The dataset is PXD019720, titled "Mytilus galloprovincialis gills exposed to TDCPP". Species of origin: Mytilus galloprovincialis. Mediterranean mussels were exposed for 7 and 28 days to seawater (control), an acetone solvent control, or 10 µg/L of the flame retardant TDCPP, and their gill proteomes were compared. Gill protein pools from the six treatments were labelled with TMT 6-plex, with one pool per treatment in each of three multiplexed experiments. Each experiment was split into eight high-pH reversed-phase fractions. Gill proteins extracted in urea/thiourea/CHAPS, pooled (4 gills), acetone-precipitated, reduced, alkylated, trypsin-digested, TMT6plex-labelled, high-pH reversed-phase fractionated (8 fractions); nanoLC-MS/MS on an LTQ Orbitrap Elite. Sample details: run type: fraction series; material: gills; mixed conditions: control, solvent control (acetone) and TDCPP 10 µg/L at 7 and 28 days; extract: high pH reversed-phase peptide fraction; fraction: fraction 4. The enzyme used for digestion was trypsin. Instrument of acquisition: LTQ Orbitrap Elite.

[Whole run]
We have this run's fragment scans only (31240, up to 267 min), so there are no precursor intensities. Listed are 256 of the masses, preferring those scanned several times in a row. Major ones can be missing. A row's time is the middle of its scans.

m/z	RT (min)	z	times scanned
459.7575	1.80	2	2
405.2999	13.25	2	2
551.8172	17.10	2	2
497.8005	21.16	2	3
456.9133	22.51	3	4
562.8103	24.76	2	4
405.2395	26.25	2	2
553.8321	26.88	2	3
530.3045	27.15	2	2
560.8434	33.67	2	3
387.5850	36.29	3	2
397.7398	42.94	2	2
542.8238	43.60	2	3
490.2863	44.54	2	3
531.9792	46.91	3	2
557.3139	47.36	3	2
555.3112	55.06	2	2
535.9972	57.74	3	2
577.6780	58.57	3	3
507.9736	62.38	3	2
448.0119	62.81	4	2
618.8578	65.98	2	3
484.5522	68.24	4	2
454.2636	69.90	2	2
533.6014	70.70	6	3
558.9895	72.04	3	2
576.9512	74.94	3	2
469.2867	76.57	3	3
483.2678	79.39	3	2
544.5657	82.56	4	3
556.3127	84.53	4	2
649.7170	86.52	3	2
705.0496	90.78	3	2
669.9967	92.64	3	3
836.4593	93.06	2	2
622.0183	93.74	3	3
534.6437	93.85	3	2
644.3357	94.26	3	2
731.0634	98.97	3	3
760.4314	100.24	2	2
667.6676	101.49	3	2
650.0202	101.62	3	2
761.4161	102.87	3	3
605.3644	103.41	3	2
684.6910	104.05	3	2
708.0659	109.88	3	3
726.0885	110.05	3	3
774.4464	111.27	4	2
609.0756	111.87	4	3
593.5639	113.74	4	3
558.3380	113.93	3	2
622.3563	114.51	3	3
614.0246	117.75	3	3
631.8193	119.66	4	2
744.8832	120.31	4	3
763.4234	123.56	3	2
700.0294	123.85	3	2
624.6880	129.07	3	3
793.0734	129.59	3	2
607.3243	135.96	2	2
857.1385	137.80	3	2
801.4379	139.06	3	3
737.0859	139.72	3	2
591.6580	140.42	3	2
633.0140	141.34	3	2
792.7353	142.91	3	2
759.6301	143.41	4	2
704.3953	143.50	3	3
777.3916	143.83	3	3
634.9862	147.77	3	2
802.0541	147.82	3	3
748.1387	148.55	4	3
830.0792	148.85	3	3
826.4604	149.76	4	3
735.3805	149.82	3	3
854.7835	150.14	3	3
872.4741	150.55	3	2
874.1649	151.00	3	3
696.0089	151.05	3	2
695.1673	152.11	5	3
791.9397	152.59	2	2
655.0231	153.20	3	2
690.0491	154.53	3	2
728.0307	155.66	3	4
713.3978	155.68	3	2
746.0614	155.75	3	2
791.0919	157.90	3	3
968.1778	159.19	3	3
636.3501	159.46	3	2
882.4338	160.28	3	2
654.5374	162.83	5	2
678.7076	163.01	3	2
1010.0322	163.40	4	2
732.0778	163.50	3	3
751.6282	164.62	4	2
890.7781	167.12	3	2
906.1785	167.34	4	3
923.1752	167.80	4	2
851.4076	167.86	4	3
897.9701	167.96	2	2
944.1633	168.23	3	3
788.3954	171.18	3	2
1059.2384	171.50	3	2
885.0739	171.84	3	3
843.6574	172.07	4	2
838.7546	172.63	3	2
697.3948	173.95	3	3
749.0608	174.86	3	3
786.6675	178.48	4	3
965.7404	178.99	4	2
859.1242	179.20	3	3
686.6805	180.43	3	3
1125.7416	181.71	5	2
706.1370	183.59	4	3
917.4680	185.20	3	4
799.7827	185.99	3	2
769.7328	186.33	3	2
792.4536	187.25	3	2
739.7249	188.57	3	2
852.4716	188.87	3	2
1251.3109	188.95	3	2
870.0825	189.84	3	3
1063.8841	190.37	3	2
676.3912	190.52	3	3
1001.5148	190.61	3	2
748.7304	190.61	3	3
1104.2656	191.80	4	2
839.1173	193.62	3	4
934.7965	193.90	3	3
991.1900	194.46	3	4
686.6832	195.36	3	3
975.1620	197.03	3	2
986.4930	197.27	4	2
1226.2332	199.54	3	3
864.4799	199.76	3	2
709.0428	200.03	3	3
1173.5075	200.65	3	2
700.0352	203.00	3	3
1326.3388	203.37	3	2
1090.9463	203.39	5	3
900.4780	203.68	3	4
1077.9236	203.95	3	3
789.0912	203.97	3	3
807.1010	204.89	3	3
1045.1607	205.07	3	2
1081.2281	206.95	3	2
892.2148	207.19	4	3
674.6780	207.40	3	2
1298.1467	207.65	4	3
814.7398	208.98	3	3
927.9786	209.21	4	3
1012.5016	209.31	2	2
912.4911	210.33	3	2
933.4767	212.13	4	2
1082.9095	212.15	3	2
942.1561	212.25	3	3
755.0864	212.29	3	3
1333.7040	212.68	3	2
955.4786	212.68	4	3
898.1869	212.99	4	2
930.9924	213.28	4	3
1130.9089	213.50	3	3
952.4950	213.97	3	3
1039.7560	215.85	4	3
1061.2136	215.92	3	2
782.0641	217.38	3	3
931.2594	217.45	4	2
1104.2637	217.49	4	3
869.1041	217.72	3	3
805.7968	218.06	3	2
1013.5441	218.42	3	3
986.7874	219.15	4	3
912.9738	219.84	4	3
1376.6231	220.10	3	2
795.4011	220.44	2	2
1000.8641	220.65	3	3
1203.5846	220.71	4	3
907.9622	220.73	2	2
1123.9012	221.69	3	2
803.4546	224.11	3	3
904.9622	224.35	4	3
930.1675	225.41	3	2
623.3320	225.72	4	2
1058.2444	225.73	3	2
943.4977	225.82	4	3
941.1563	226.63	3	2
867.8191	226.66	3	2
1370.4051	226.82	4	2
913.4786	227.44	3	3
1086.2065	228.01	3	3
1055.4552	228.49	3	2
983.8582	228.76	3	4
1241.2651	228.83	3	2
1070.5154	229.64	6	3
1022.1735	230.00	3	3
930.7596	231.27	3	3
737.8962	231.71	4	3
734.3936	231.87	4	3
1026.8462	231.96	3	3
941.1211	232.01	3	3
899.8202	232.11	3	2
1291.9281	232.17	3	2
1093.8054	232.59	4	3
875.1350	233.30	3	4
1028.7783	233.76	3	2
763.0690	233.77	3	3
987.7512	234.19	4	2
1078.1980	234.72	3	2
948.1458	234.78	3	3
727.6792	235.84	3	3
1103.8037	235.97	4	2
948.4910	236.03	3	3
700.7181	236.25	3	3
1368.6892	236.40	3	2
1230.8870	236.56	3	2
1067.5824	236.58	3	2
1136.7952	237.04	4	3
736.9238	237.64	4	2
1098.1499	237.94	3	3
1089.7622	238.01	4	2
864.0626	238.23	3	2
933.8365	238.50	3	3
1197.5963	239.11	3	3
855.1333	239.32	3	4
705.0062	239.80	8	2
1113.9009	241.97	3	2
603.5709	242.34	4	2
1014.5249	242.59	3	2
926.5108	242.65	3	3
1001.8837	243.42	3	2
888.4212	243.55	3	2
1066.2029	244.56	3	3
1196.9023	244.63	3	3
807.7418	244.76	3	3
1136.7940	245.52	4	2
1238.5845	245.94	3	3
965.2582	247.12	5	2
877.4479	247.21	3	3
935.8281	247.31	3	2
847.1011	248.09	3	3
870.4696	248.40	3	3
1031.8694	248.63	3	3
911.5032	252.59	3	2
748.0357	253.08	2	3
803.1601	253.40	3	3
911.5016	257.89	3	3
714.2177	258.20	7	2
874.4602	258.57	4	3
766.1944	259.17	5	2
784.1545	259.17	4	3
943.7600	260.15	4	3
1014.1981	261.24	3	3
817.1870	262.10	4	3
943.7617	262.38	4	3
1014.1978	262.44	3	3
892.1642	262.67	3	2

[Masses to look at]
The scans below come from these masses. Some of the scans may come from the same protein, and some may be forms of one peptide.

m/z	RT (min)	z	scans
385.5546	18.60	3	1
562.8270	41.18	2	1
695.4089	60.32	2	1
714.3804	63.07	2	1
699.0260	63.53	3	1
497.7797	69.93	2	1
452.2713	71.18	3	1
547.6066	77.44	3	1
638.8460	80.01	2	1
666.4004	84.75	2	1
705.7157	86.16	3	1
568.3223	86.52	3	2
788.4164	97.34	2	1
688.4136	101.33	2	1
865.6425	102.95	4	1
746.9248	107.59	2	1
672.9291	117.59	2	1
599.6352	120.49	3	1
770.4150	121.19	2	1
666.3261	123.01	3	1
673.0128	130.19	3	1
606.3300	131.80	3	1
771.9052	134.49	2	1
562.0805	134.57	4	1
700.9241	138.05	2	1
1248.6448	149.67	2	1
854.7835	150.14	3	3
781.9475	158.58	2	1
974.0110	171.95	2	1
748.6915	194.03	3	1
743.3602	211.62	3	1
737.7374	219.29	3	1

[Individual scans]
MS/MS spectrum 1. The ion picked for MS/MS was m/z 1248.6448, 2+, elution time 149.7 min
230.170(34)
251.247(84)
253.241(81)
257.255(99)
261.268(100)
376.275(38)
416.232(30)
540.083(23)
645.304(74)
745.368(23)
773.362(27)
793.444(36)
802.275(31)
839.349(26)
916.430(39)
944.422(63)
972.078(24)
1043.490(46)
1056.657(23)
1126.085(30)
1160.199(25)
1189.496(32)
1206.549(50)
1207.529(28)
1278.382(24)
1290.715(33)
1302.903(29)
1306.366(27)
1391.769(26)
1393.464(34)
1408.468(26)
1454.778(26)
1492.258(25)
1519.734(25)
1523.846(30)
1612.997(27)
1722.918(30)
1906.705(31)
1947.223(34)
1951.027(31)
Proposed peptide: [+229.1629]-ADNDQGNVYLVEGVC[+57.0215]GSLK[+229.1629] [fairly confident, 90%]
From: Short-chain collagen C4-like (MGAL_10B013661, A0A8B6FC70)
Annotated peaks: 230.170 tag ion | 376.275 y1 | 416.232 b2 | 645.304 b4 | 745.368 a5 | 773.362 b5 | 793.444 y5 | 916.430 a7 | 944.422 b7 | 1043.490 b8 | 1206.549 b9 | 1290.715 y10

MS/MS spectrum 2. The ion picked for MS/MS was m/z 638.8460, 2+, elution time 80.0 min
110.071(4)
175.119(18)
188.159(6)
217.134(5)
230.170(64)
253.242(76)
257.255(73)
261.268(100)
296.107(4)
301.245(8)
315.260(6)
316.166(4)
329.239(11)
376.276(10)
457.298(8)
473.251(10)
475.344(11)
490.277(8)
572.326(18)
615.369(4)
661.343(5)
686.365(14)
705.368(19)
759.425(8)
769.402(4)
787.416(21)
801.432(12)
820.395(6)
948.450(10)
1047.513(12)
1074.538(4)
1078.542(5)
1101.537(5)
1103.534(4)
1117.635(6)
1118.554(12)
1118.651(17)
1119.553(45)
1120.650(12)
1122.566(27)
Proposed peptide: [+229.1629]-VQDNTPFAR [confident, 99%]
From: SAM domain-containing protein (MGAL_10B092328, A0A8B6CFX5)
Annotated peaks: 175.119 y1 | 230.170 tag ion | 301.245 a1 | 316.166 internal-PFA | 329.239 b1 | 457.298 b2 | 473.251 y4-NH3 | 490.277 y4 | 572.326 b3 | 686.365 b4 | 705.368 y6 | 759.425 a5 | 769.402 b5-H2O | 787.416 b5 | 820.395 y7 | 948.450 y8

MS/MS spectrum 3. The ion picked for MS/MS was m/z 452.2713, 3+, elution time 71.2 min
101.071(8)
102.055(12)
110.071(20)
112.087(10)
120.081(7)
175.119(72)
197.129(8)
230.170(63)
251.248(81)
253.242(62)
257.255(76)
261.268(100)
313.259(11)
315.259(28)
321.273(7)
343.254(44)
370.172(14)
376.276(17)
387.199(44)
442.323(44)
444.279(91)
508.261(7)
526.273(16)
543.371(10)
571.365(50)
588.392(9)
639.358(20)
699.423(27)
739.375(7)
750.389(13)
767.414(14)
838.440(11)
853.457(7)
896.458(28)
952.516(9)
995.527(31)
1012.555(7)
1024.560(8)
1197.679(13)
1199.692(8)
Proposed peptide: [+229.1629]-IVEQIRPDR [confident, 99%]
From: RNA helicase (AM593_04295, A0A3L5TU64)
Annotated peaks: 101.071 immonium Q | 102.055 immonium E | 112.087 immonium R-NH3 | 175.119 y1 | 230.170 tag ion | 315.259 a1 | 343.254 b1 | 370.172 y3-NH3 | 387.199 y3 | 442.323 b2 | 526.273 y4-NH3 | 543.371 a3 | 571.365 b3 | 639.358 y5-NH3 | 699.423 b4 | 767.414 y6-NH3 | 896.458 y7-NH3 | 995.527 y8-NH3 | 1012.555 y8

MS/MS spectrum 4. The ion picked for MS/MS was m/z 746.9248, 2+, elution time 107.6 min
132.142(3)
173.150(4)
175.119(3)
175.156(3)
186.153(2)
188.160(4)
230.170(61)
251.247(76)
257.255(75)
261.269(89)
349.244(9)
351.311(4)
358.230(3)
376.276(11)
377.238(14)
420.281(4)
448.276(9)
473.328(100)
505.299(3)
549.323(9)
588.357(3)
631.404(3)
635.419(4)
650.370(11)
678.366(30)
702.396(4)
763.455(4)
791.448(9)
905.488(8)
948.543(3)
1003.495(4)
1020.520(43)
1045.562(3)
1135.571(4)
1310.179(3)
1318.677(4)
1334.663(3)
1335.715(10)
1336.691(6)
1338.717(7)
Proposed peptide: [+229.1629]-FATEINDPK[+229.1629] [confident, 99%]
From: Integrin beta (MGAL_10B063818, A0A8B6D8N2)
Annotated peaks: 230.170 tag ion | 349.244 a1 | 376.276 y1 | 377.238 b1 | 420.281 a2 | 448.276 b2 | 473.328 y2 | 549.323 b3 | 588.357 y3 | 650.370 a4 | 678.366 b4 | 702.396 y4 | 763.455 a5 | 791.448 b5 | 905.488 b6 | 1003.495 b7-NH3 | 1020.520 b7

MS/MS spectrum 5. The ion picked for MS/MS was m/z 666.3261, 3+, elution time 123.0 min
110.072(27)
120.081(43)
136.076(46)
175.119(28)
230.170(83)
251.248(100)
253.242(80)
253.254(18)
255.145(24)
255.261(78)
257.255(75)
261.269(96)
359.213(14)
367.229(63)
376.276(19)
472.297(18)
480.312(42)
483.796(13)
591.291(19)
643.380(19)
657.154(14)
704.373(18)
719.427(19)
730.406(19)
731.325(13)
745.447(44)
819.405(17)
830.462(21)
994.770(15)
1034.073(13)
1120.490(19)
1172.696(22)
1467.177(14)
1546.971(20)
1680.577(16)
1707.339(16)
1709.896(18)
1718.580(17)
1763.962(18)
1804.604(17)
Proposed peptide: [+229.1629]-HIYSFDGEDIMTSPR [confident, 99%]
From: Collagen, type XVIII, alpha (MGAL_10B039461, A0A8B6F7Q1)
Annotated peaks: 110.072 immonium H | 120.081 immonium F | 136.076 immonium Y | 175.119 y1 | 230.170 tag ion | 255.145 y2-NH3 | 367.229 b1 | 480.312 b2 | 591.291 y5 | 643.380 b3 | 704.373 y6 | 730.406 b4 | 819.405 y7 | 1120.490 y10

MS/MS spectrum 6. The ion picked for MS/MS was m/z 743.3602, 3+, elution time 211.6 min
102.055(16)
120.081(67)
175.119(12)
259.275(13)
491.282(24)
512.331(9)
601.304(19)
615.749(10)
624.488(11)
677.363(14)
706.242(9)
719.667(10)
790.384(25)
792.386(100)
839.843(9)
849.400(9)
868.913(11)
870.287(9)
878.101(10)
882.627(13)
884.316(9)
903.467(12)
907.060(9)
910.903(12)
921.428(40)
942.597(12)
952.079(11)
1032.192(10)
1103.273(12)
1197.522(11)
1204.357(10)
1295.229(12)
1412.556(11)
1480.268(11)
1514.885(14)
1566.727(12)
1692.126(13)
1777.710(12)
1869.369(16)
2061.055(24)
Proposed peptide: [+229.1629]-GGFWDEFEQLQQMEVR [confident, 99%]
From: protein-tyrosine-phosphatase (MGAL_10B073962, A0A8B6CWI5)
Annotated peaks: 102.055 immonium E | 120.081 immonium F | 175.119 y1 | 491.282 b3 | 677.363 b4 | 790.384 y6 | 792.386 b5 | 903.467 y7 | 921.428 b6 | 1197.522 b8 | 1566.727 b11

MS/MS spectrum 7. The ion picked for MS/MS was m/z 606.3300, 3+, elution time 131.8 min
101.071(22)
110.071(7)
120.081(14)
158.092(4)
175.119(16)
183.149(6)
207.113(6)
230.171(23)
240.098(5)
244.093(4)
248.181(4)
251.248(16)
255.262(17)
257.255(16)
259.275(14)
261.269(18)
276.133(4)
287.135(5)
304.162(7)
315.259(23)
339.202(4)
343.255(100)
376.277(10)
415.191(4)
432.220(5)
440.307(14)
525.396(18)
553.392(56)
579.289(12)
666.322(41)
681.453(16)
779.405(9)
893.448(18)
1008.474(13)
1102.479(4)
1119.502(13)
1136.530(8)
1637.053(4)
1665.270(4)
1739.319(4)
Proposed peptide: [+229.1629]-IPIQQDNLSFQER [confident, 99%]
From: SHSP domain-containing protein (MGAL_10B055781, A0A8B6ETN9)
Annotated peaks: 101.071 immonium Q | 120.081 immonium F | 158.092 y1-NH3 | 175.119 y1 | 230.171 tag ion | 244.093 internal-QD | 276.133 internal-FQ | 287.135 y2-NH3 | 304.162 y2 | 315.259 a1 | 339.202 internal-PIQ | 343.255 b1 | 415.191 y3-NH3 | 432.220 y3 | 440.307 b2 | 525.396 a3 | 553.392 b3 | 579.289 y4 | 666.322 y5 | 681.453 b4 | 779.405 y6 | 893.448 y7 | 1008.474 y8 | 1119.502 y9-NH3 | 1136.530 y9

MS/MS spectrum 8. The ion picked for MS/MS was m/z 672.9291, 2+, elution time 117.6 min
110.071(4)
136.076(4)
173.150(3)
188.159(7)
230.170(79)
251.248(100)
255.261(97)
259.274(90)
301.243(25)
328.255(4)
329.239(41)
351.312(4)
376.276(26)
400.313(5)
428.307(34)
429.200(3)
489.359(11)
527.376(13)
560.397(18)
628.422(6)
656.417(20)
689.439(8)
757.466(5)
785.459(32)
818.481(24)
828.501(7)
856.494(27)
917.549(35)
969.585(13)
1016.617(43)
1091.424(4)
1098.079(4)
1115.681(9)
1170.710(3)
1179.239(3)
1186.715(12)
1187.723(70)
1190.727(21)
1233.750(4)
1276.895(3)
Proposed peptide: [+229.1629]-VVVEEALK[+229.1629] [confident, 99%]
From: Uncharacterized protein (MGAL_10B024051, A0A8B6H8Q8)
Annotated peaks: 230.170 tag ion | 301.243 a1 | 329.239 b1 | 376.276 y1 | 400.313 a2 | 428.307 b2 | 429.200 internal-VEEA | 489.359 y2 | 527.376 b3 | 560.397 y3 | 628.422 a4 | 656.417 b4 | 689.439 y4 | 757.466 a5 | 785.459 b5 | 818.481 y5 | 828.501 a6 | 856.494 b6 | 917.549 y6 | 969.585 b7 | 1016.617 y7

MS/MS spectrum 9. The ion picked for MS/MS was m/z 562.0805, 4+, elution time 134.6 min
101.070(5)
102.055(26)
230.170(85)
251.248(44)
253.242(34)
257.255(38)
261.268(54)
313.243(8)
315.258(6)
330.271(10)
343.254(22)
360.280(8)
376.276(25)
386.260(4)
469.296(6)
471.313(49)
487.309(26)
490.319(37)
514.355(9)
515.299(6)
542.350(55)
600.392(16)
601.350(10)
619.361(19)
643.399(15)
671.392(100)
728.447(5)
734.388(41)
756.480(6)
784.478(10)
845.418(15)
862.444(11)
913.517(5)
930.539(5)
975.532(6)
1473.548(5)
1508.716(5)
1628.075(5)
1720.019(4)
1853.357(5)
Proposed peptide: [+229.1629]-LQAEIEK[+229.1629]LQDENK[+229.1629] [confident, 99%]
From: Vesicle-associated membrane protein-associated protein A (MGAL_10B083913, A0A8B6H3D0)
Annotated peaks: 101.070 immonium Q | 102.055 immonium E | 230.170 tag ion | 315.258 a1 | 343.254 b1 | 376.276 y1 | 469.296 internal-EK[+229.1629]-H2O | 471.313 b2 | 487.309 internal-EK[+229.1629] | 490.319 y2 | 514.355 a3 | 542.350 b3 | 600.392 internal-IEK[+229.1629] | 601.350 y3-H2O | 619.361 y3 | 643.399 a4 | 671.392 b4 | 728.447 internal-EK[+229.1629]LQ | 734.388 y4 | 756.480 a5 | 784.478 b5 | 845.418 y5-NH3 | 862.444 y5 | 913.517 b6 | 975.532 y6

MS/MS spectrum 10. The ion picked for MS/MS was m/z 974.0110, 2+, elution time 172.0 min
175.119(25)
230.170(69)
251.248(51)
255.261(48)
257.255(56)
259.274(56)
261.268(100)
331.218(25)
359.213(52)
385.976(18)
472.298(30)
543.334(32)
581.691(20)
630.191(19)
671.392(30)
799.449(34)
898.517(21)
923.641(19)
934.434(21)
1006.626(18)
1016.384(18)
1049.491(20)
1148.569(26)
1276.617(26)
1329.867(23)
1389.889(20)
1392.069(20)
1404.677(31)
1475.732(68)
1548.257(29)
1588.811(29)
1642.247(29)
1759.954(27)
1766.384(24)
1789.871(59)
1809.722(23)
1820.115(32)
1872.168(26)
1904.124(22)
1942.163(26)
Proposed peptide: [+229.1629]-ELAQQVQEVANEFGR [confident, 99%]
From: RNA helicase (AM593_04295, A0A3L5TU64)
Annotated peaks: 175.119 y1 | 230.170 tag ion | 331.218 a1 | 359.213 b1 | 472.298 b2 | 543.334 b3 | 671.392 b4 | 799.449 b5 | 898.517 b6 | 1049.491 y9 | 1148.569 y10 | 1276.617 y11 | 1404.677 y12 | 1475.732 y13 | 1588.811 y14

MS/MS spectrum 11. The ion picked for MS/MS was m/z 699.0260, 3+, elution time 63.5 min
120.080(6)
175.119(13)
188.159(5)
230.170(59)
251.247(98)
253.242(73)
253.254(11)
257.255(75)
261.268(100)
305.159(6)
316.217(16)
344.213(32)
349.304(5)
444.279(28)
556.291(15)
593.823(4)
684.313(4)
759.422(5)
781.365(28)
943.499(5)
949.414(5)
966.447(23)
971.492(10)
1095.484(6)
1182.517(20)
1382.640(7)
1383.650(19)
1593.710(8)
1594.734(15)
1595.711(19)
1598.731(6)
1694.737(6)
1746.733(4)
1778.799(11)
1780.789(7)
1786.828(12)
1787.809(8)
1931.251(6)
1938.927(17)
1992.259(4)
Proposed peptide: [+229.1629]-NPDK[+229.1629]SEGQPTC[+57.0215]TFR [confident, 99%]
From: Uncharacterized protein (MGAL_10B087526, A0A8B6CI94)
Annotated peaks: 120.080 immonium F | 175.119 y1 | 230.170 tag ion | 305.159 y2-NH3 | 316.217 a1 | 344.213 b1 | 556.291 b3 | 593.823 b7²⁺ | 684.313 y5 | 781.365 y6 | 949.414 y8-NH3 | 966.447 y8 | 1095.484 y9 | 1182.517 y10

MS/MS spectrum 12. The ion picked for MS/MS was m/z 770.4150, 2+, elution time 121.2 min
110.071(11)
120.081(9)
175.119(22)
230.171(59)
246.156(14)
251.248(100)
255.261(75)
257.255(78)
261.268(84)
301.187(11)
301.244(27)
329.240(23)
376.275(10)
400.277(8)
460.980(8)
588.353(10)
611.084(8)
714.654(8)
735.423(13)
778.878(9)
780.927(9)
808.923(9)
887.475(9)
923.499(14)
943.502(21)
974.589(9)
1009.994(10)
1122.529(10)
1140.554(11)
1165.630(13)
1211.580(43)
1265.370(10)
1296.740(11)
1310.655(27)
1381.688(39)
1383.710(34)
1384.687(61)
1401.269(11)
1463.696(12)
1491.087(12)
Proposed peptide: [+229.1629]-VATSFTSLEEAR [confident, 99%]
From: Spermatogenesis-associated protein 17 (MGAL_10B013482, A0A8B6H2Z9)
Annotated peaks: 120.081 immonium F | 175.119 y1 | 230.171 tag ion | 246.156 y2 | 301.244 a1 | 329.240 b1 | 400.277 b2 | 588.353 b4 | 735.423 b5 | 923.499 b7 | 1122.529 y10-H2O | 1140.554 y10 | 1165.630 b9 | 1211.580 y11

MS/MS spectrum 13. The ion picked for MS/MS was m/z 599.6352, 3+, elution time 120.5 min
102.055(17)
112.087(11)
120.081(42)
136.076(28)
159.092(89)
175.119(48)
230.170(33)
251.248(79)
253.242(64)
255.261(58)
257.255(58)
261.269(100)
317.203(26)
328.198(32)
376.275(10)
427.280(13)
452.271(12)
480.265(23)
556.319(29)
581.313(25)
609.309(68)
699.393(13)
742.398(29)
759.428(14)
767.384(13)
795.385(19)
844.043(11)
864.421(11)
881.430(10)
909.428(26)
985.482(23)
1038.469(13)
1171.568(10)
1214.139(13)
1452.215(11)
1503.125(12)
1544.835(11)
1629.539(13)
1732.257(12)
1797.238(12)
Proposed peptide: [+229.1629]-SYEWNEWELRR [confident, 98%]
From: Cilia- and flagella-associated protein 206 (MGAL_10B006720, A0A8B6GA24)
Annotated peaks: 102.055 immonium E | 112.087 immonium R-NH3 | 136.076 immonium Y | 159.092 immonium W | 175.119 y1 | 230.170 tag ion | 317.203 b1 | 427.280 y3-NH3 | 452.271 a2 | 480.265 b2 | 556.319 y4-NH3 | 581.313 a3 | 609.309 b3 | 742.398 y5-NH3 | 759.428 y5 | 795.385 b4 | 881.430 a5 | 909.428 b5 | 985.482 y7-NH3 | 1038.469 b6 | 1171.568 y8-NH3

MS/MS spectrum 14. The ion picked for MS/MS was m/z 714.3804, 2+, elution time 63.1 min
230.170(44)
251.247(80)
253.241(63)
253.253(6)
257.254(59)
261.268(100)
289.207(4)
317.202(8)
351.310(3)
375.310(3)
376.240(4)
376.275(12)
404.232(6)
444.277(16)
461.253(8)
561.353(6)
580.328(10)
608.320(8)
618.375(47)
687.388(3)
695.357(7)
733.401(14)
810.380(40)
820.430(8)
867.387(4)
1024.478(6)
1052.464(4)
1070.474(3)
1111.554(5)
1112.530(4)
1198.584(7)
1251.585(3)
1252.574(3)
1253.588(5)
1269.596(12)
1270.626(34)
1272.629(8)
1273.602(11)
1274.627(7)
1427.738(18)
Proposed peptide: [+229.1629]-SSGFSN[+0.9840]GGQK[+229.1629] [confident, 99%]
From: RNA helicase (AM593_04295, A0A3L5TU64)
Annotated peaks: 230.170 tag ion | 289.207 a1 | 317.202 b1 | 376.240 a2 | 376.275 y1 | 404.232 b2 | 461.253 b3 | 561.353 y3 | 580.328 a4 | 608.320 b4 | 618.375 y4 | 695.357 b5 | 733.401 y5 | 810.380 b6 | 820.430 y6 | 1111.554 y9 | 1427.738 p

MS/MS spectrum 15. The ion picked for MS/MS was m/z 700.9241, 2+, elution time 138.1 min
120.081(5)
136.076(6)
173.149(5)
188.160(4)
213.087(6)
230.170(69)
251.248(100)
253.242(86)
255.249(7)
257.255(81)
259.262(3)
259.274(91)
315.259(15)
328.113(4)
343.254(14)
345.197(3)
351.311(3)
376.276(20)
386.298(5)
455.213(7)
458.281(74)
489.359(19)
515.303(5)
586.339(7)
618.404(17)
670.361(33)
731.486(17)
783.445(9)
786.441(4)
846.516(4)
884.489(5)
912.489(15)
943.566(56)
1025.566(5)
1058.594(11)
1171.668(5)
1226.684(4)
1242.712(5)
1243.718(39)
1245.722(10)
Proposed peptide: [+229.1629]-LDPDIELK[+229.1629] [confident, 99%]
From: a variant or close relative of Vesicle-associated membrane protein-associated protein A (MGAL_10B083913, A0A8B6H3D0)
Annotated peaks: 230.170 tag ion | 315.259 a1 | 328.113 internal-DPD | 343.254 b1 | 376.276 y1 | 455.213 internal-PDIE | 458.281 b2 | 489.359 y2 | 618.404 y3 | 670.361 b4 | 731.486 y4 | 783.445 b5 | 846.516 y5 | 884.489 a6 | 912.489 b6 | 943.566 y6 | 1025.566 b7 | 1058.594 y7

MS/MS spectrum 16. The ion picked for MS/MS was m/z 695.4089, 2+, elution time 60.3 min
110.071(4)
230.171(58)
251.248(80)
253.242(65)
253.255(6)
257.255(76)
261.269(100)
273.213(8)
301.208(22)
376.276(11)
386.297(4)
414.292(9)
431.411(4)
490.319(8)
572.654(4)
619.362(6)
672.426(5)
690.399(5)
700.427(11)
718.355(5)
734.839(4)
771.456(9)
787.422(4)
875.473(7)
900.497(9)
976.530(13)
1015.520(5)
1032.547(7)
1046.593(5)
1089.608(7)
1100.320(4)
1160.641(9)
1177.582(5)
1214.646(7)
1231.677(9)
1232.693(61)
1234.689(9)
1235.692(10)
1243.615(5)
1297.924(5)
Proposed peptide: [+229.1629]-AITGQAENK[+229.1629] [confident, 99%]
From: Transcription factor BTF3 (MGAL_10B036827, A0A8B6DZY1)
Annotated peaks: 230.171 tag ion | 273.213 a1 | 301.208 b1 | 376.276 y1 | 386.297 a2 | 414.292 b2 | 490.319 y2 | 619.362 y3 | 672.426 a5 | 690.399 y4 | 700.427 b5 | 771.456 b6 | 875.473 y6 | 900.497 b7 | 976.530 y7 | 1089.608 y8

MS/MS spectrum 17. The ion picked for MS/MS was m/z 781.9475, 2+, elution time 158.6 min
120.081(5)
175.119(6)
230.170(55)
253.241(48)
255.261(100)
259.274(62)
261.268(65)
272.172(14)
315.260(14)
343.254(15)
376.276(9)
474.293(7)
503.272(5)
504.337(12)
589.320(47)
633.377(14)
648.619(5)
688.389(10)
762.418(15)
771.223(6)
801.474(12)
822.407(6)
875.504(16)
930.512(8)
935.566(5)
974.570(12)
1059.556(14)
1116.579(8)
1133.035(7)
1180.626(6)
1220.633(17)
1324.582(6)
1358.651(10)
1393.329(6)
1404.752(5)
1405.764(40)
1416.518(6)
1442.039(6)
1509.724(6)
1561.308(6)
Proposed peptide: [+229.1629]-IMDVLEEGAK[+229.1629] [confident, 99%]
From: Uncharacterized protein (MGAL_10B024051, A0A8B6H8Q8)
Annotated peaks: 230.170 tag ion | 315.260 a1 | 343.254 b1 | 376.276 y1 | 474.293 b2 | 504.337 y3 | 589.320 b3 | 633.377 y4 | 688.389 b4 | 762.418 y5 | 801.474 b5 | 875.504 y6 | 930.512 b6 | 974.570 y7 | 1059.556 b7 | 1116.579 b8 | 1220.633 y9

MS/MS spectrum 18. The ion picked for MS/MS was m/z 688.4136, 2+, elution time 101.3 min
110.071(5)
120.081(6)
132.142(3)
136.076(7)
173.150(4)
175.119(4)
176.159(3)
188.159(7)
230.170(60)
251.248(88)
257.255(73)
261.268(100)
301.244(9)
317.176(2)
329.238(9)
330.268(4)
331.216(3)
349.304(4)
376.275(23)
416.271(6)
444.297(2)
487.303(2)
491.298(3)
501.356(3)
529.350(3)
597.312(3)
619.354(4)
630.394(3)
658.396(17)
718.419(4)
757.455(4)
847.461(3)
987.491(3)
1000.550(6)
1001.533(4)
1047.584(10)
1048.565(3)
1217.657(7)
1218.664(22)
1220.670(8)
Proposed peptide: [+229.1629]-VSLEVQDK[+229.1629] [confident, 99%]
From: Fibronectin type-III domain-containing protein (MGAL_10B059173, A0A8B6HQB7)
Annotated peaks: 230.170 tag ion | 301.244 a1 | 329.238 b1 | 376.275 y1 | 416.271 b2 | 491.298 y2 | 501.356 a3 | 529.350 b3 | 619.354 y3 | 630.394 a4 | 658.396 b4 | 718.419 y4 | 757.455 b5 | 847.461 y5 | 1000.550 b7 | 1047.584 y7

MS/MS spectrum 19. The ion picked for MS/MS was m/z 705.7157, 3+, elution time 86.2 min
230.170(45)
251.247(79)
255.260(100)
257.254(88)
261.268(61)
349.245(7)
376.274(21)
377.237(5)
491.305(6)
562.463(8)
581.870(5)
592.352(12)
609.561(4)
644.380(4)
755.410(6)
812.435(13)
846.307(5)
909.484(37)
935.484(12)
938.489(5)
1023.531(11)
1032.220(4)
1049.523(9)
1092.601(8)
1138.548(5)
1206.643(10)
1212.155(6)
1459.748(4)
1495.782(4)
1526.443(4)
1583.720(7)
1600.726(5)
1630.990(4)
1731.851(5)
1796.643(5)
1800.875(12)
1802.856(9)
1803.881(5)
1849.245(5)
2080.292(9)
Proposed peptide: [+229.1629]-FNEK[+229.1629]DNPGYTDK[+229.1629] [confident, 99%]
From: D-dopachrome decarboxylase (A0A410GSX6)
Annotated peaks: 230.170 tag ion | 349.245 a1 | 376.274 y1 | 377.237 b1 | 491.305 y2 | 592.352 y3 | 755.410 y4 | 812.435 y5 | 909.484 y6 | 1023.531 y7 | 1092.601 b5 | 1138.548 y8 | 1206.643 b6

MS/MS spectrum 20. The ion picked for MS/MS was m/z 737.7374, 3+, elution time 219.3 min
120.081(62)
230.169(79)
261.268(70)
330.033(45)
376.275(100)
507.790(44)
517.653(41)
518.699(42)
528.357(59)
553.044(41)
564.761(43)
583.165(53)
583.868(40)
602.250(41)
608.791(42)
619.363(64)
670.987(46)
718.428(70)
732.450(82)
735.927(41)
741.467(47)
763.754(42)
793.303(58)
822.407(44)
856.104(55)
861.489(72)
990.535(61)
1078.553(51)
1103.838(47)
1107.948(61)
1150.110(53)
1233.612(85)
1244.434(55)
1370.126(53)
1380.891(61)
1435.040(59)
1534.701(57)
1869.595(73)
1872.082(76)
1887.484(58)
Proposed peptide: [+229.1629]-LFELEEQDLFNDLK[+229.1629] [confident, 99%]
From: EH domain-containing protein 1 (MGAL_10B084534, A0A8B6D865)
Annotated peaks: 120.081 immonium F | 230.169 tag ion | 376.275 y1 | 619.363 b3 | 718.428 y4 | 732.450 b4 | 861.489 b5 | 990.535 b6 | 1233.612 b8

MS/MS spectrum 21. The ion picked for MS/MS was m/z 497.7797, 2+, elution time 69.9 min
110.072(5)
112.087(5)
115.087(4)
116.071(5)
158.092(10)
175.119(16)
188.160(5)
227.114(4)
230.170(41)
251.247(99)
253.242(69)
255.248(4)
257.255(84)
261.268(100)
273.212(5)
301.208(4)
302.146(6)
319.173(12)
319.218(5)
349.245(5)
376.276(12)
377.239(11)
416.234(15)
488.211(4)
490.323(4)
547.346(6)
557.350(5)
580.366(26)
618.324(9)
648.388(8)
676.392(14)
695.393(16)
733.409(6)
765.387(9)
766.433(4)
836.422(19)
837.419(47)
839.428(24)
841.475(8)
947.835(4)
Proposed peptide: [+229.1629]-FIGEGSR [fairly confident, 90%]
From: 26S proteasome regulatory subunit T6 (MGAL_10B071667, A0A8B6D762)
Annotated peaks: 112.087 immonium R-NH3 | 158.092 y1-NH3 | 175.119 y1 | 230.170 tag ion | 302.146 y3-NH3 | 319.173 y3 | 349.245 a1 | 377.239 b1 | 488.211 y5-NH3 | 490.323 b2 | 547.346 b3 | 618.324 y6 | 676.392 b4 | 733.409 b5

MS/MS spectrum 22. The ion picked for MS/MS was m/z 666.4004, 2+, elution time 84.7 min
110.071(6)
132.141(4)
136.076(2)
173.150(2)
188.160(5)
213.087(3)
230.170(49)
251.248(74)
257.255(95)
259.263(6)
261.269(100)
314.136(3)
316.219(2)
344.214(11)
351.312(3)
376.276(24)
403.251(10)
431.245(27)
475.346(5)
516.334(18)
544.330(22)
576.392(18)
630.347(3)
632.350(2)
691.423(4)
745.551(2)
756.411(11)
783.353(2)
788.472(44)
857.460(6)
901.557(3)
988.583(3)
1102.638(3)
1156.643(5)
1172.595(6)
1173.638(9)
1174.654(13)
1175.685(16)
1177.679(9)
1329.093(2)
Proposed peptide: [+229.1629]-NSLPDTVK[+229.1629] [confident, 99%]
From: Eukaryotic translation initiation factor 6 (EIF6, A0A8B6BM32)
Annotated peaks: 230.170 tag ion | 314.136 internal-PDT | 316.219 a1 | 344.214 b1 | 376.276 y1 | 403.251 a2 | 431.245 b2 | 475.346 y2 | 516.334 a3 | 544.330 b3 | 576.392 y3 | 691.423 y4 | 756.411 b5 | 788.472 y5 | 857.460 b6 | 901.557 y6 | 988.583 y7

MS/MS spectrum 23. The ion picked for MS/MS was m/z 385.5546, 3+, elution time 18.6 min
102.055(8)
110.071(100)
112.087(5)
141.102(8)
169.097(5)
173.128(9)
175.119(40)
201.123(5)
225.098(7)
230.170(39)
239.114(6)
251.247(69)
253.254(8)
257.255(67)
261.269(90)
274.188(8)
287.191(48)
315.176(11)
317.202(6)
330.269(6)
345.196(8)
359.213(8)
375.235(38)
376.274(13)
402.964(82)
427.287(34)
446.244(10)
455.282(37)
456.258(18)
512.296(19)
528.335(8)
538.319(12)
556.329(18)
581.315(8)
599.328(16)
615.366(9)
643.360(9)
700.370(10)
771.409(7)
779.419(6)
Proposed peptide: [+229.1629]-GPATSHTVR [confident, 99%]
From: Fibronectin type-III domain-containing protein (MGAL_10B059173, A0A8B6HQB7)
Annotated peaks: 110.071 immonium H | 112.087 immonium R-NH3 | 141.102 internal-PA-CO | 169.097 internal-PA | 173.128 internal-TV-CO | 175.119 y1 | 201.123 internal-TV | 225.098 internal-SH | 230.170 tag ion | 239.114 internal-HT | 274.188 y2 | 287.191 b1 | 375.235 y3 | 427.287 a3 | 455.282 b3 | 512.296 y4 | 528.335 a4 | 538.319 b4-H2O | 556.329 b4 | 581.315 y5-H2O | 599.328 y5 | 615.366 a5 | 643.360 b5 | 700.370 y6 | 771.409 y7

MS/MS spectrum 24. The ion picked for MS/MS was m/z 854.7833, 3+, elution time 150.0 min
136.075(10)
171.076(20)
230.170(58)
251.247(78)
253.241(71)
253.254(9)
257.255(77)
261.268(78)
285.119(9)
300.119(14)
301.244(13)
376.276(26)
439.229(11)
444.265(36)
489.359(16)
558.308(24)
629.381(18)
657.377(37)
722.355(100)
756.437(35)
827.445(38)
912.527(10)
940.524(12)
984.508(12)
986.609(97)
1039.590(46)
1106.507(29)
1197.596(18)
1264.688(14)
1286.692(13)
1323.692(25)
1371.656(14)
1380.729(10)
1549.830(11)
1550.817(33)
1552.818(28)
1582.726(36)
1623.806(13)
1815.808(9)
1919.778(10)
Proposed peptide: [+229.1629]-GVDGVP[+15.9949]GIP[+15.9949]GEP[+15.9949]GNP[+15.9949]GLP[+15.9949]GLQGLR [tentative, 40%]; else none of these [tentative, 60%]
From: Collagen, type XVIII, alpha (MGAL_10B039461, A0A8B6F7Q1), if the peptide is right
Annotated peaks: 230.170 tag ion | 558.308 b4 | 629.381 a5 | 657.377 b5 | 756.437 y7 | 827.445 b7 | 940.524 b8 | 1039.590 y10 | 1323.692 y13

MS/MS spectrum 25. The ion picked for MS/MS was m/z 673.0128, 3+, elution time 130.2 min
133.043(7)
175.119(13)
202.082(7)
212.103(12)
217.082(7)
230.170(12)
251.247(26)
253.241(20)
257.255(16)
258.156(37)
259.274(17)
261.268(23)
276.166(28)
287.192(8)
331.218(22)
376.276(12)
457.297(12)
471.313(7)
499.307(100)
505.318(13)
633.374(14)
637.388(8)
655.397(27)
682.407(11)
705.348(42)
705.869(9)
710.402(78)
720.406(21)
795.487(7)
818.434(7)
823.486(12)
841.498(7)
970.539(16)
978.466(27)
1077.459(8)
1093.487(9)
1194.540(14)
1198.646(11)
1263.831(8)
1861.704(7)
Proposed peptide: [+229.1629]-TPAPNLTDC[+57.0215]ISNIDTR [confident, 99%]
From: Charged multivesicular body protein 5 (MGAL_10B038051, A0A8B6D9F4)
Annotated peaks: 133.043 immonium C(cam) | 175.119 y1 | 202.082 internal-SN | 212.103 internal-PN | 217.082 internal-TD | 230.170 tag ion | 258.156 y2-H2O | 276.166 y2 | 331.218 b1 | 471.313 a3 | 499.307 b3 | 682.407 a5 | 705.348 y6 | 710.402 b5 | 795.487 a6 | 818.434 y7 | 823.486 b6 | 978.466 y8 | 1093.487 y9 | 1194.540 y10
Probable second peptide in the scan: [+229.1629]-GLGPTVSEIDVSQEK[+229.1629] (3+), giving 376.276 y1 | 457.297 b3 | 505.318 y2 | 633.374 y3 | 655.397 b5 | 720.406 y4 | 841.498 b7 | 970.539 b8 | 1198.646 b10

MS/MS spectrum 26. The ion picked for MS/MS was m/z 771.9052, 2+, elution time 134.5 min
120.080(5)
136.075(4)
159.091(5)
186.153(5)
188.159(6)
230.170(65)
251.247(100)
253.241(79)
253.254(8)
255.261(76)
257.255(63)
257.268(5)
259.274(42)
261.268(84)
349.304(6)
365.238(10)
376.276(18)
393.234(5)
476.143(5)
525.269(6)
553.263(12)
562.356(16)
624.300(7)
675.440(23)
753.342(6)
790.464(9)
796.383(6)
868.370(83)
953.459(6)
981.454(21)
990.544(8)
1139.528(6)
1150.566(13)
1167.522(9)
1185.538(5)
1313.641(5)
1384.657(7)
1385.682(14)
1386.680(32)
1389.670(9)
Proposed peptide: [+229.1629]-YC[+57.0215]AEDLWK[+229.1629] [confident, 99%]
From: Peptidyl-prolyl cis-trans isomerase-like 6 (MGAL_10B087508, A0A8B6E5K7)
Annotated peaks: 136.075 immonium Y | 159.091 immonium W | 230.170 tag ion | 365.238 a1 | 376.276 y1 | 393.234 b1 | 476.143 internal-C[+57.0215]AED | 525.269 a2 | 553.263 b2 | 562.356 y2 | 624.300 b3 | 675.440 y3 | 753.342 b4 | 790.464 y4 | 868.370 b5 | 953.459 a6 | 981.454 b6 | 990.544 y6 | 1150.566 y7 | 1167.522 b7

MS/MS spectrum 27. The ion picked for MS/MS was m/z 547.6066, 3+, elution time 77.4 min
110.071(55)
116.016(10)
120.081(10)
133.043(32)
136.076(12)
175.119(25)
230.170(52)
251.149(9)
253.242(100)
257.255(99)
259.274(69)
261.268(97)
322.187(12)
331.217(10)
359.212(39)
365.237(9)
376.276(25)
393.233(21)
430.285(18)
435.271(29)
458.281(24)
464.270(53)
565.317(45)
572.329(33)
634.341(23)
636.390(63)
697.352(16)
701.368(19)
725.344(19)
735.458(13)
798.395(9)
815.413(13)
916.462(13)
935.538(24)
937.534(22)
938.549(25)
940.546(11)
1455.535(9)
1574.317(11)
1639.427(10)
Proposed peptide: [+229.1629]-YATC[+57.0215]TNEHLFR [confident, 99%]
From: Uncharacterized protein (MGAL_10B091031, A0A8B6BW23)
Annotated peaks: 110.071 immonium H | 120.081 immonium F | 133.043 immonium C(cam) | 136.076 immonium Y | 175.119 y1 | 230.170 tag ion | 322.187 y2 | 365.237 a1 | 393.233 b1 | 435.271 y3 | 464.270 b2 | 565.317 b3 | 572.329 y4 | 697.352 a4 | 701.368 y5 | 725.344 b4 | 798.395 y6-NH3 | 815.413 y6 | 916.462 y7

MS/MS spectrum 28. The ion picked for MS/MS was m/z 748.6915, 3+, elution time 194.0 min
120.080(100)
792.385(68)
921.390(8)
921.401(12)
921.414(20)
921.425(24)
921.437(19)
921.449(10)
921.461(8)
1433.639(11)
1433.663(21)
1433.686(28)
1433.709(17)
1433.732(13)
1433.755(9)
Proposed peptide: [+229.1629]-GGFWDEFEQLQQM[+15.9949]EVR [tentative, 60%]; else none of these [tentative, 40%]
From: protein-tyrosine-phosphatase (MGAL_10B073962, A0A8B6CWI5), if the peptide is right
Annotated peaks: 120.080 immonium F | 792.385 b5 | 921.425 b6

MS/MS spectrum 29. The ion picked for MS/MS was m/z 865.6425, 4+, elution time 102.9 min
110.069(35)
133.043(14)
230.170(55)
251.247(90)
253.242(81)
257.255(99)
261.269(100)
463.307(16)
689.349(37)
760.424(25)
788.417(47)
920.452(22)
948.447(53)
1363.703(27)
Proposed peptide: [+229.1629]-LEC[+57.0215]GVC[+57.0215]HC[+57.0215]NDGWSGDK[+229.1629]C[+57.0215]DC[+57.0215]DISK[+229.1629] [tentative, 60%]; else none of these [tentative, 40%]
From: Integrin beta (MGAL_10B063818, A0A8B6D8N2), if the peptide is right
Annotated peaks: 110.069 immonium H | 133.043 immonium C(cam) | 230.170 tag ion | 463.307 y2 | 689.349 b4 | 760.424 a5 | 788.417 b5 | 920.452 a6 | 948.447 b6

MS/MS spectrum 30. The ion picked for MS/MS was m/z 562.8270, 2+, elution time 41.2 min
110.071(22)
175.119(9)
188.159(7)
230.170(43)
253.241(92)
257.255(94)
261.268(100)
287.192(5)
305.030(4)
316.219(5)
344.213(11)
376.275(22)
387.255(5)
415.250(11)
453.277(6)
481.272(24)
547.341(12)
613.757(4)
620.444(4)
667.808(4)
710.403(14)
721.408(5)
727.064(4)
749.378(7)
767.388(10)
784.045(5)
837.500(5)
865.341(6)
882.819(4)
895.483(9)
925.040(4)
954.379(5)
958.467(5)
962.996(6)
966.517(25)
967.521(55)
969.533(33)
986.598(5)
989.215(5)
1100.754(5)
Proposed peptide: no reliable match

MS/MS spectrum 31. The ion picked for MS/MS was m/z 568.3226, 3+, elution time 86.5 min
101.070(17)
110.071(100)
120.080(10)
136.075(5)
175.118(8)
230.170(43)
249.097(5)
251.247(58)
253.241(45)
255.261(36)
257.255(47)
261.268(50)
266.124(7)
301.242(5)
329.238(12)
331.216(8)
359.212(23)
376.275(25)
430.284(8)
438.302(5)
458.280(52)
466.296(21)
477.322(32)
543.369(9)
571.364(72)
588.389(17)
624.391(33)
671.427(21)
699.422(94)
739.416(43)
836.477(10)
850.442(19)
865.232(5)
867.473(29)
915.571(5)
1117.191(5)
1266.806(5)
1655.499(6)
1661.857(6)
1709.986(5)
Proposed peptide: [+229.1629]-EVLQHQDFTK[+229.1629] [confident, 99%]
From: EH domain-containing protein 1 (MGAL_10B084534, A0A8B6D865)
Annotated peaks: 101.070 immonium Q | 110.071 immonium H | 120.080 immonium F | 230.170 tag ion | 266.124 internal-QH | 331.216 a1 | 359.212 b1 | 376.275 y1 | 430.284 a2 | 458.280 b2 | 477.322 y2 | 543.369 a3 | 571.364 b3 | 624.391 y3 | 671.427 a4 | 699.422 b4 | 739.416 y4 | 836.477 b5 | 850.442 y5-NH3 | 867.473 y5

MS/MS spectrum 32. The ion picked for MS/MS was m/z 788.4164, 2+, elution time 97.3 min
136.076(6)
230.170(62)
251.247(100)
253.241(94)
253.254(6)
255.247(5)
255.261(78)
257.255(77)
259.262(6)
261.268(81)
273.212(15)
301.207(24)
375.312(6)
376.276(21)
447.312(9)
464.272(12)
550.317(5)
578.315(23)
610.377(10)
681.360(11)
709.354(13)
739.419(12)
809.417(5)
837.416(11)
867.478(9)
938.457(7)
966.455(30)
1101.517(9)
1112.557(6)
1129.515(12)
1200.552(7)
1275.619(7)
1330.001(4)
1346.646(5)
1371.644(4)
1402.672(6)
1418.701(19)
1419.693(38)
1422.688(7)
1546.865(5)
Proposed peptide: [+229.1629]-AYNMQEYAK[+229.1629] [confident, 99%]
From: Alpha-aminoadipic semialdehyde synthase (MGAL_10B066586, A0A8B6BGG4)
Annotated peaks: 136.076 immonium Y | 230.170 tag ion | 273.212 a1 | 301.207 b1 | 376.276 y1 | 447.312 y2 | 464.272 b2 | 550.317 a3 | 578.315 b3 | 610.377 y3 | 681.360 a4 | 709.354 b4 | 739.419 y4 | 809.417 a5 | 837.416 b5 | 867.478 y5 | 938.457 a6 | 966.455 b6 | 1101.517 a7 | 1112.557 y7 | 1129.515 b7 | 1200.552 b8 | 1275.619 y8

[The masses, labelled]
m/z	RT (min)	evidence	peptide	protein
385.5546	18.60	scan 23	[+229.1629]-GPATSHTVR	Fibronectin type-III domain-containing protein (A0A8B6HQB7)
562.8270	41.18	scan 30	unlabelled	-
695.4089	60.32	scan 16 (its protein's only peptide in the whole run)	[+229.1629]-AITGQAENK[+229.1629]	Transcription factor BTF3 (A0A8B6DZY1) (rests on one peptide)
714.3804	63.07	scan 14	[+229.1629]-SSGFSN[+0.9840]GGQK[+229.1629]	RNA helicase (A0A3L5TU64)
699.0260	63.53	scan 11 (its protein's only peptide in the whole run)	[+229.1629]-NPDK[+229.1629]SEGQPTC[+57.0215]TFR	Uncharacterized protein (A0A8B6CI94) (rests on one peptide)
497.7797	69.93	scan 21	[+229.1629]-FIGEGSR	26S proteasome regulatory subunit T6 (A0A8B6D762)
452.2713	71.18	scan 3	[+229.1629]-IVEQIRPDR	RNA helicase (A0A3L5TU64)
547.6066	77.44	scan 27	[+229.1629]-YATC[+57.0215]TNEHLFR	Uncharacterized protein (A0A8B6BW23)
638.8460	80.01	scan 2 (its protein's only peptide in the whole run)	[+229.1629]-VQDNTPFAR	SAM domain-containing protein (A0A8B6CFX5) (rests on one peptide)
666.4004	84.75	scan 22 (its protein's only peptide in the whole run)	[+229.1629]-NSLPDTVK[+229.1629]	EIF6 (rests on one peptide)
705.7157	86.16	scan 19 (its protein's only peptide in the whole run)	[+229.1629]-FNEK[+229.1629]DNPGYTDK[+229.1629]	D-dopachrome decarboxylase (A0A410GSX6) (rests on one peptide)
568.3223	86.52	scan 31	[+229.1629]-EVLQHQDFTK[+229.1629]	EH domain-containing protein 1 (A0A8B6D865)
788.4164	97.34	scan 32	[+229.1629]-AYNMQEYAK[+229.1629]	Alpha-aminoadipic semialdehyde synthase (A0A8B6BGG4)
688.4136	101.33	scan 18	[+229.1629]-VSLEVQDK[+229.1629]	Fibronectin type-III domain-containing protein (A0A8B6HQB7)
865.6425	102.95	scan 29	[+229.1629]-LEC[+57.0215]GVC[+57.0215]HC[+57.0215]NDGWSGDK[+229.1629]C[+57.0215]DC[+57.0215]DISK[+229.1629] (uncertain)	Integrin beta (A0A8B6D8N2), if the peptide is right
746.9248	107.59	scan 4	[+229.1629]-FATEINDPK[+229.1629]	Integrin beta (A0A8B6D8N2)
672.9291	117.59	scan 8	[+229.1629]-VVVEEALK[+229.1629]	Uncharacterized protein (A0A8B6H8Q8)
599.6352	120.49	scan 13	[+229.1629]-SYEWNEWELRR	Cilia- and flagella-associated protein 206 (A0A8B6GA24)
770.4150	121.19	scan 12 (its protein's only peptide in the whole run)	[+229.1629]-VATSFTSLEEAR	Spermatogenesis-associated protein 17 (A0A8B6H2Z9) (rests on one peptide)
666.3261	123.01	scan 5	[+229.1629]-HIYSFDGEDIMTSPR	Collagen, type XVIII, alpha (A0A8B6F7Q1)
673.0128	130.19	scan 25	[+229.1629]-TPAPNLTDC[+57.0215]ISNIDTR	Charged multivesicular body protein 5 (A0A8B6D9F4)
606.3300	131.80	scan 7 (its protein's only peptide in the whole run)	[+229.1629]-IPIQQDNLSFQER	SHSP domain-containing protein (A0A8B6ETN9) (rests on one peptide)
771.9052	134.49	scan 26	[+229.1629]-YC[+57.0215]AEDLWK[+229.1629]	Peptidyl-prolyl cis-trans isomerase-like 6 (A0A8B6E5K7)
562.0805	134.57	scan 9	[+229.1629]-LQAEIEK[+229.1629]LQDENK[+229.1629]	Vesicle-associated membrane protein-associated protein A (A0A8B6H3D0)
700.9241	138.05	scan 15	[+229.1629]-LDPDIELK[+229.1629]	a variant or close relative of Vesicle-associated membrane protein-associated protein A (A0A8B6H3D0)
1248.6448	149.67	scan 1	[+229.1629]-ADNDQGNVYLVEGVC[+57.0215]GSLK[+229.1629]	Short-chain collagen C4-like (A0A8B6FC70)
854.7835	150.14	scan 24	[+229.1629]-GVDGVP[+15.9949]GIP[+15.9949]GEP[+15.9949]GNP[+15.9949]GLP[+15.9949]GLQGLR (only a guess)	Collagen, type XVIII, alpha (A0A8B6F7Q1), if the peptide is right
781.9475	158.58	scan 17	[+229.1629]-IMDVLEEGAK[+229.1629]	Uncharacterized protein (A0A8B6H8Q8)
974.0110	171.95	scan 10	[+229.1629]-ELAQQVQEVANEFGR	RNA helicase (A0A3L5TU64)
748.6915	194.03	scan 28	[+229.1629]-GGFWDEFEQLQQM[+15.9949]EVR (uncertain)	protein-tyrosine-phosphatase (A0A8B6CWI5), if the peptide is right
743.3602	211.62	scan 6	[+229.1629]-GGFWDEFEQLQQMEVR	protein-tyrosine-phosphatase (A0A8B6CWI5)
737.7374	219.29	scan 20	[+229.1629]-LFELEEQDLFNDLK[+229.1629]	EH domain-containing protein 1 (A0A8B6D865)

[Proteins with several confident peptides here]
- Scans 3, 10 and 14: 3 peptides of RNA helicase (AM593_04295, A0A3L5TU64). These scans cover residues 232-246, 319-327 and 602-611 of its 734 residues.
- Scans 8 and 17: 2 peptides of Uncharacterized protein (MGAL_10B024051, A0A8B6H8Q8). These scans cover residues 54-61 and 79-88 of its 326 residues.
- Scans 9 and 15: 2 peptides of Vesicle-associated membrane protein-associated protein A (MGAL_10B083913, A0A8B6H3D0) or of its close relatives.
- Scans 18 and 23: 2 peptides of Fibronectin type-III domain-containing protein (MGAL_10B059173, A0A8B6HQB7). These scans cover residues 244-252 and 408-415 of its 461 residues.
- Scans 20 and 31: 2 peptides of EH domain-containing protein 1 (MGAL_10B084534, A0A8B6D865). These scans cover residues 346-359 and 437-446 of its 610 residues.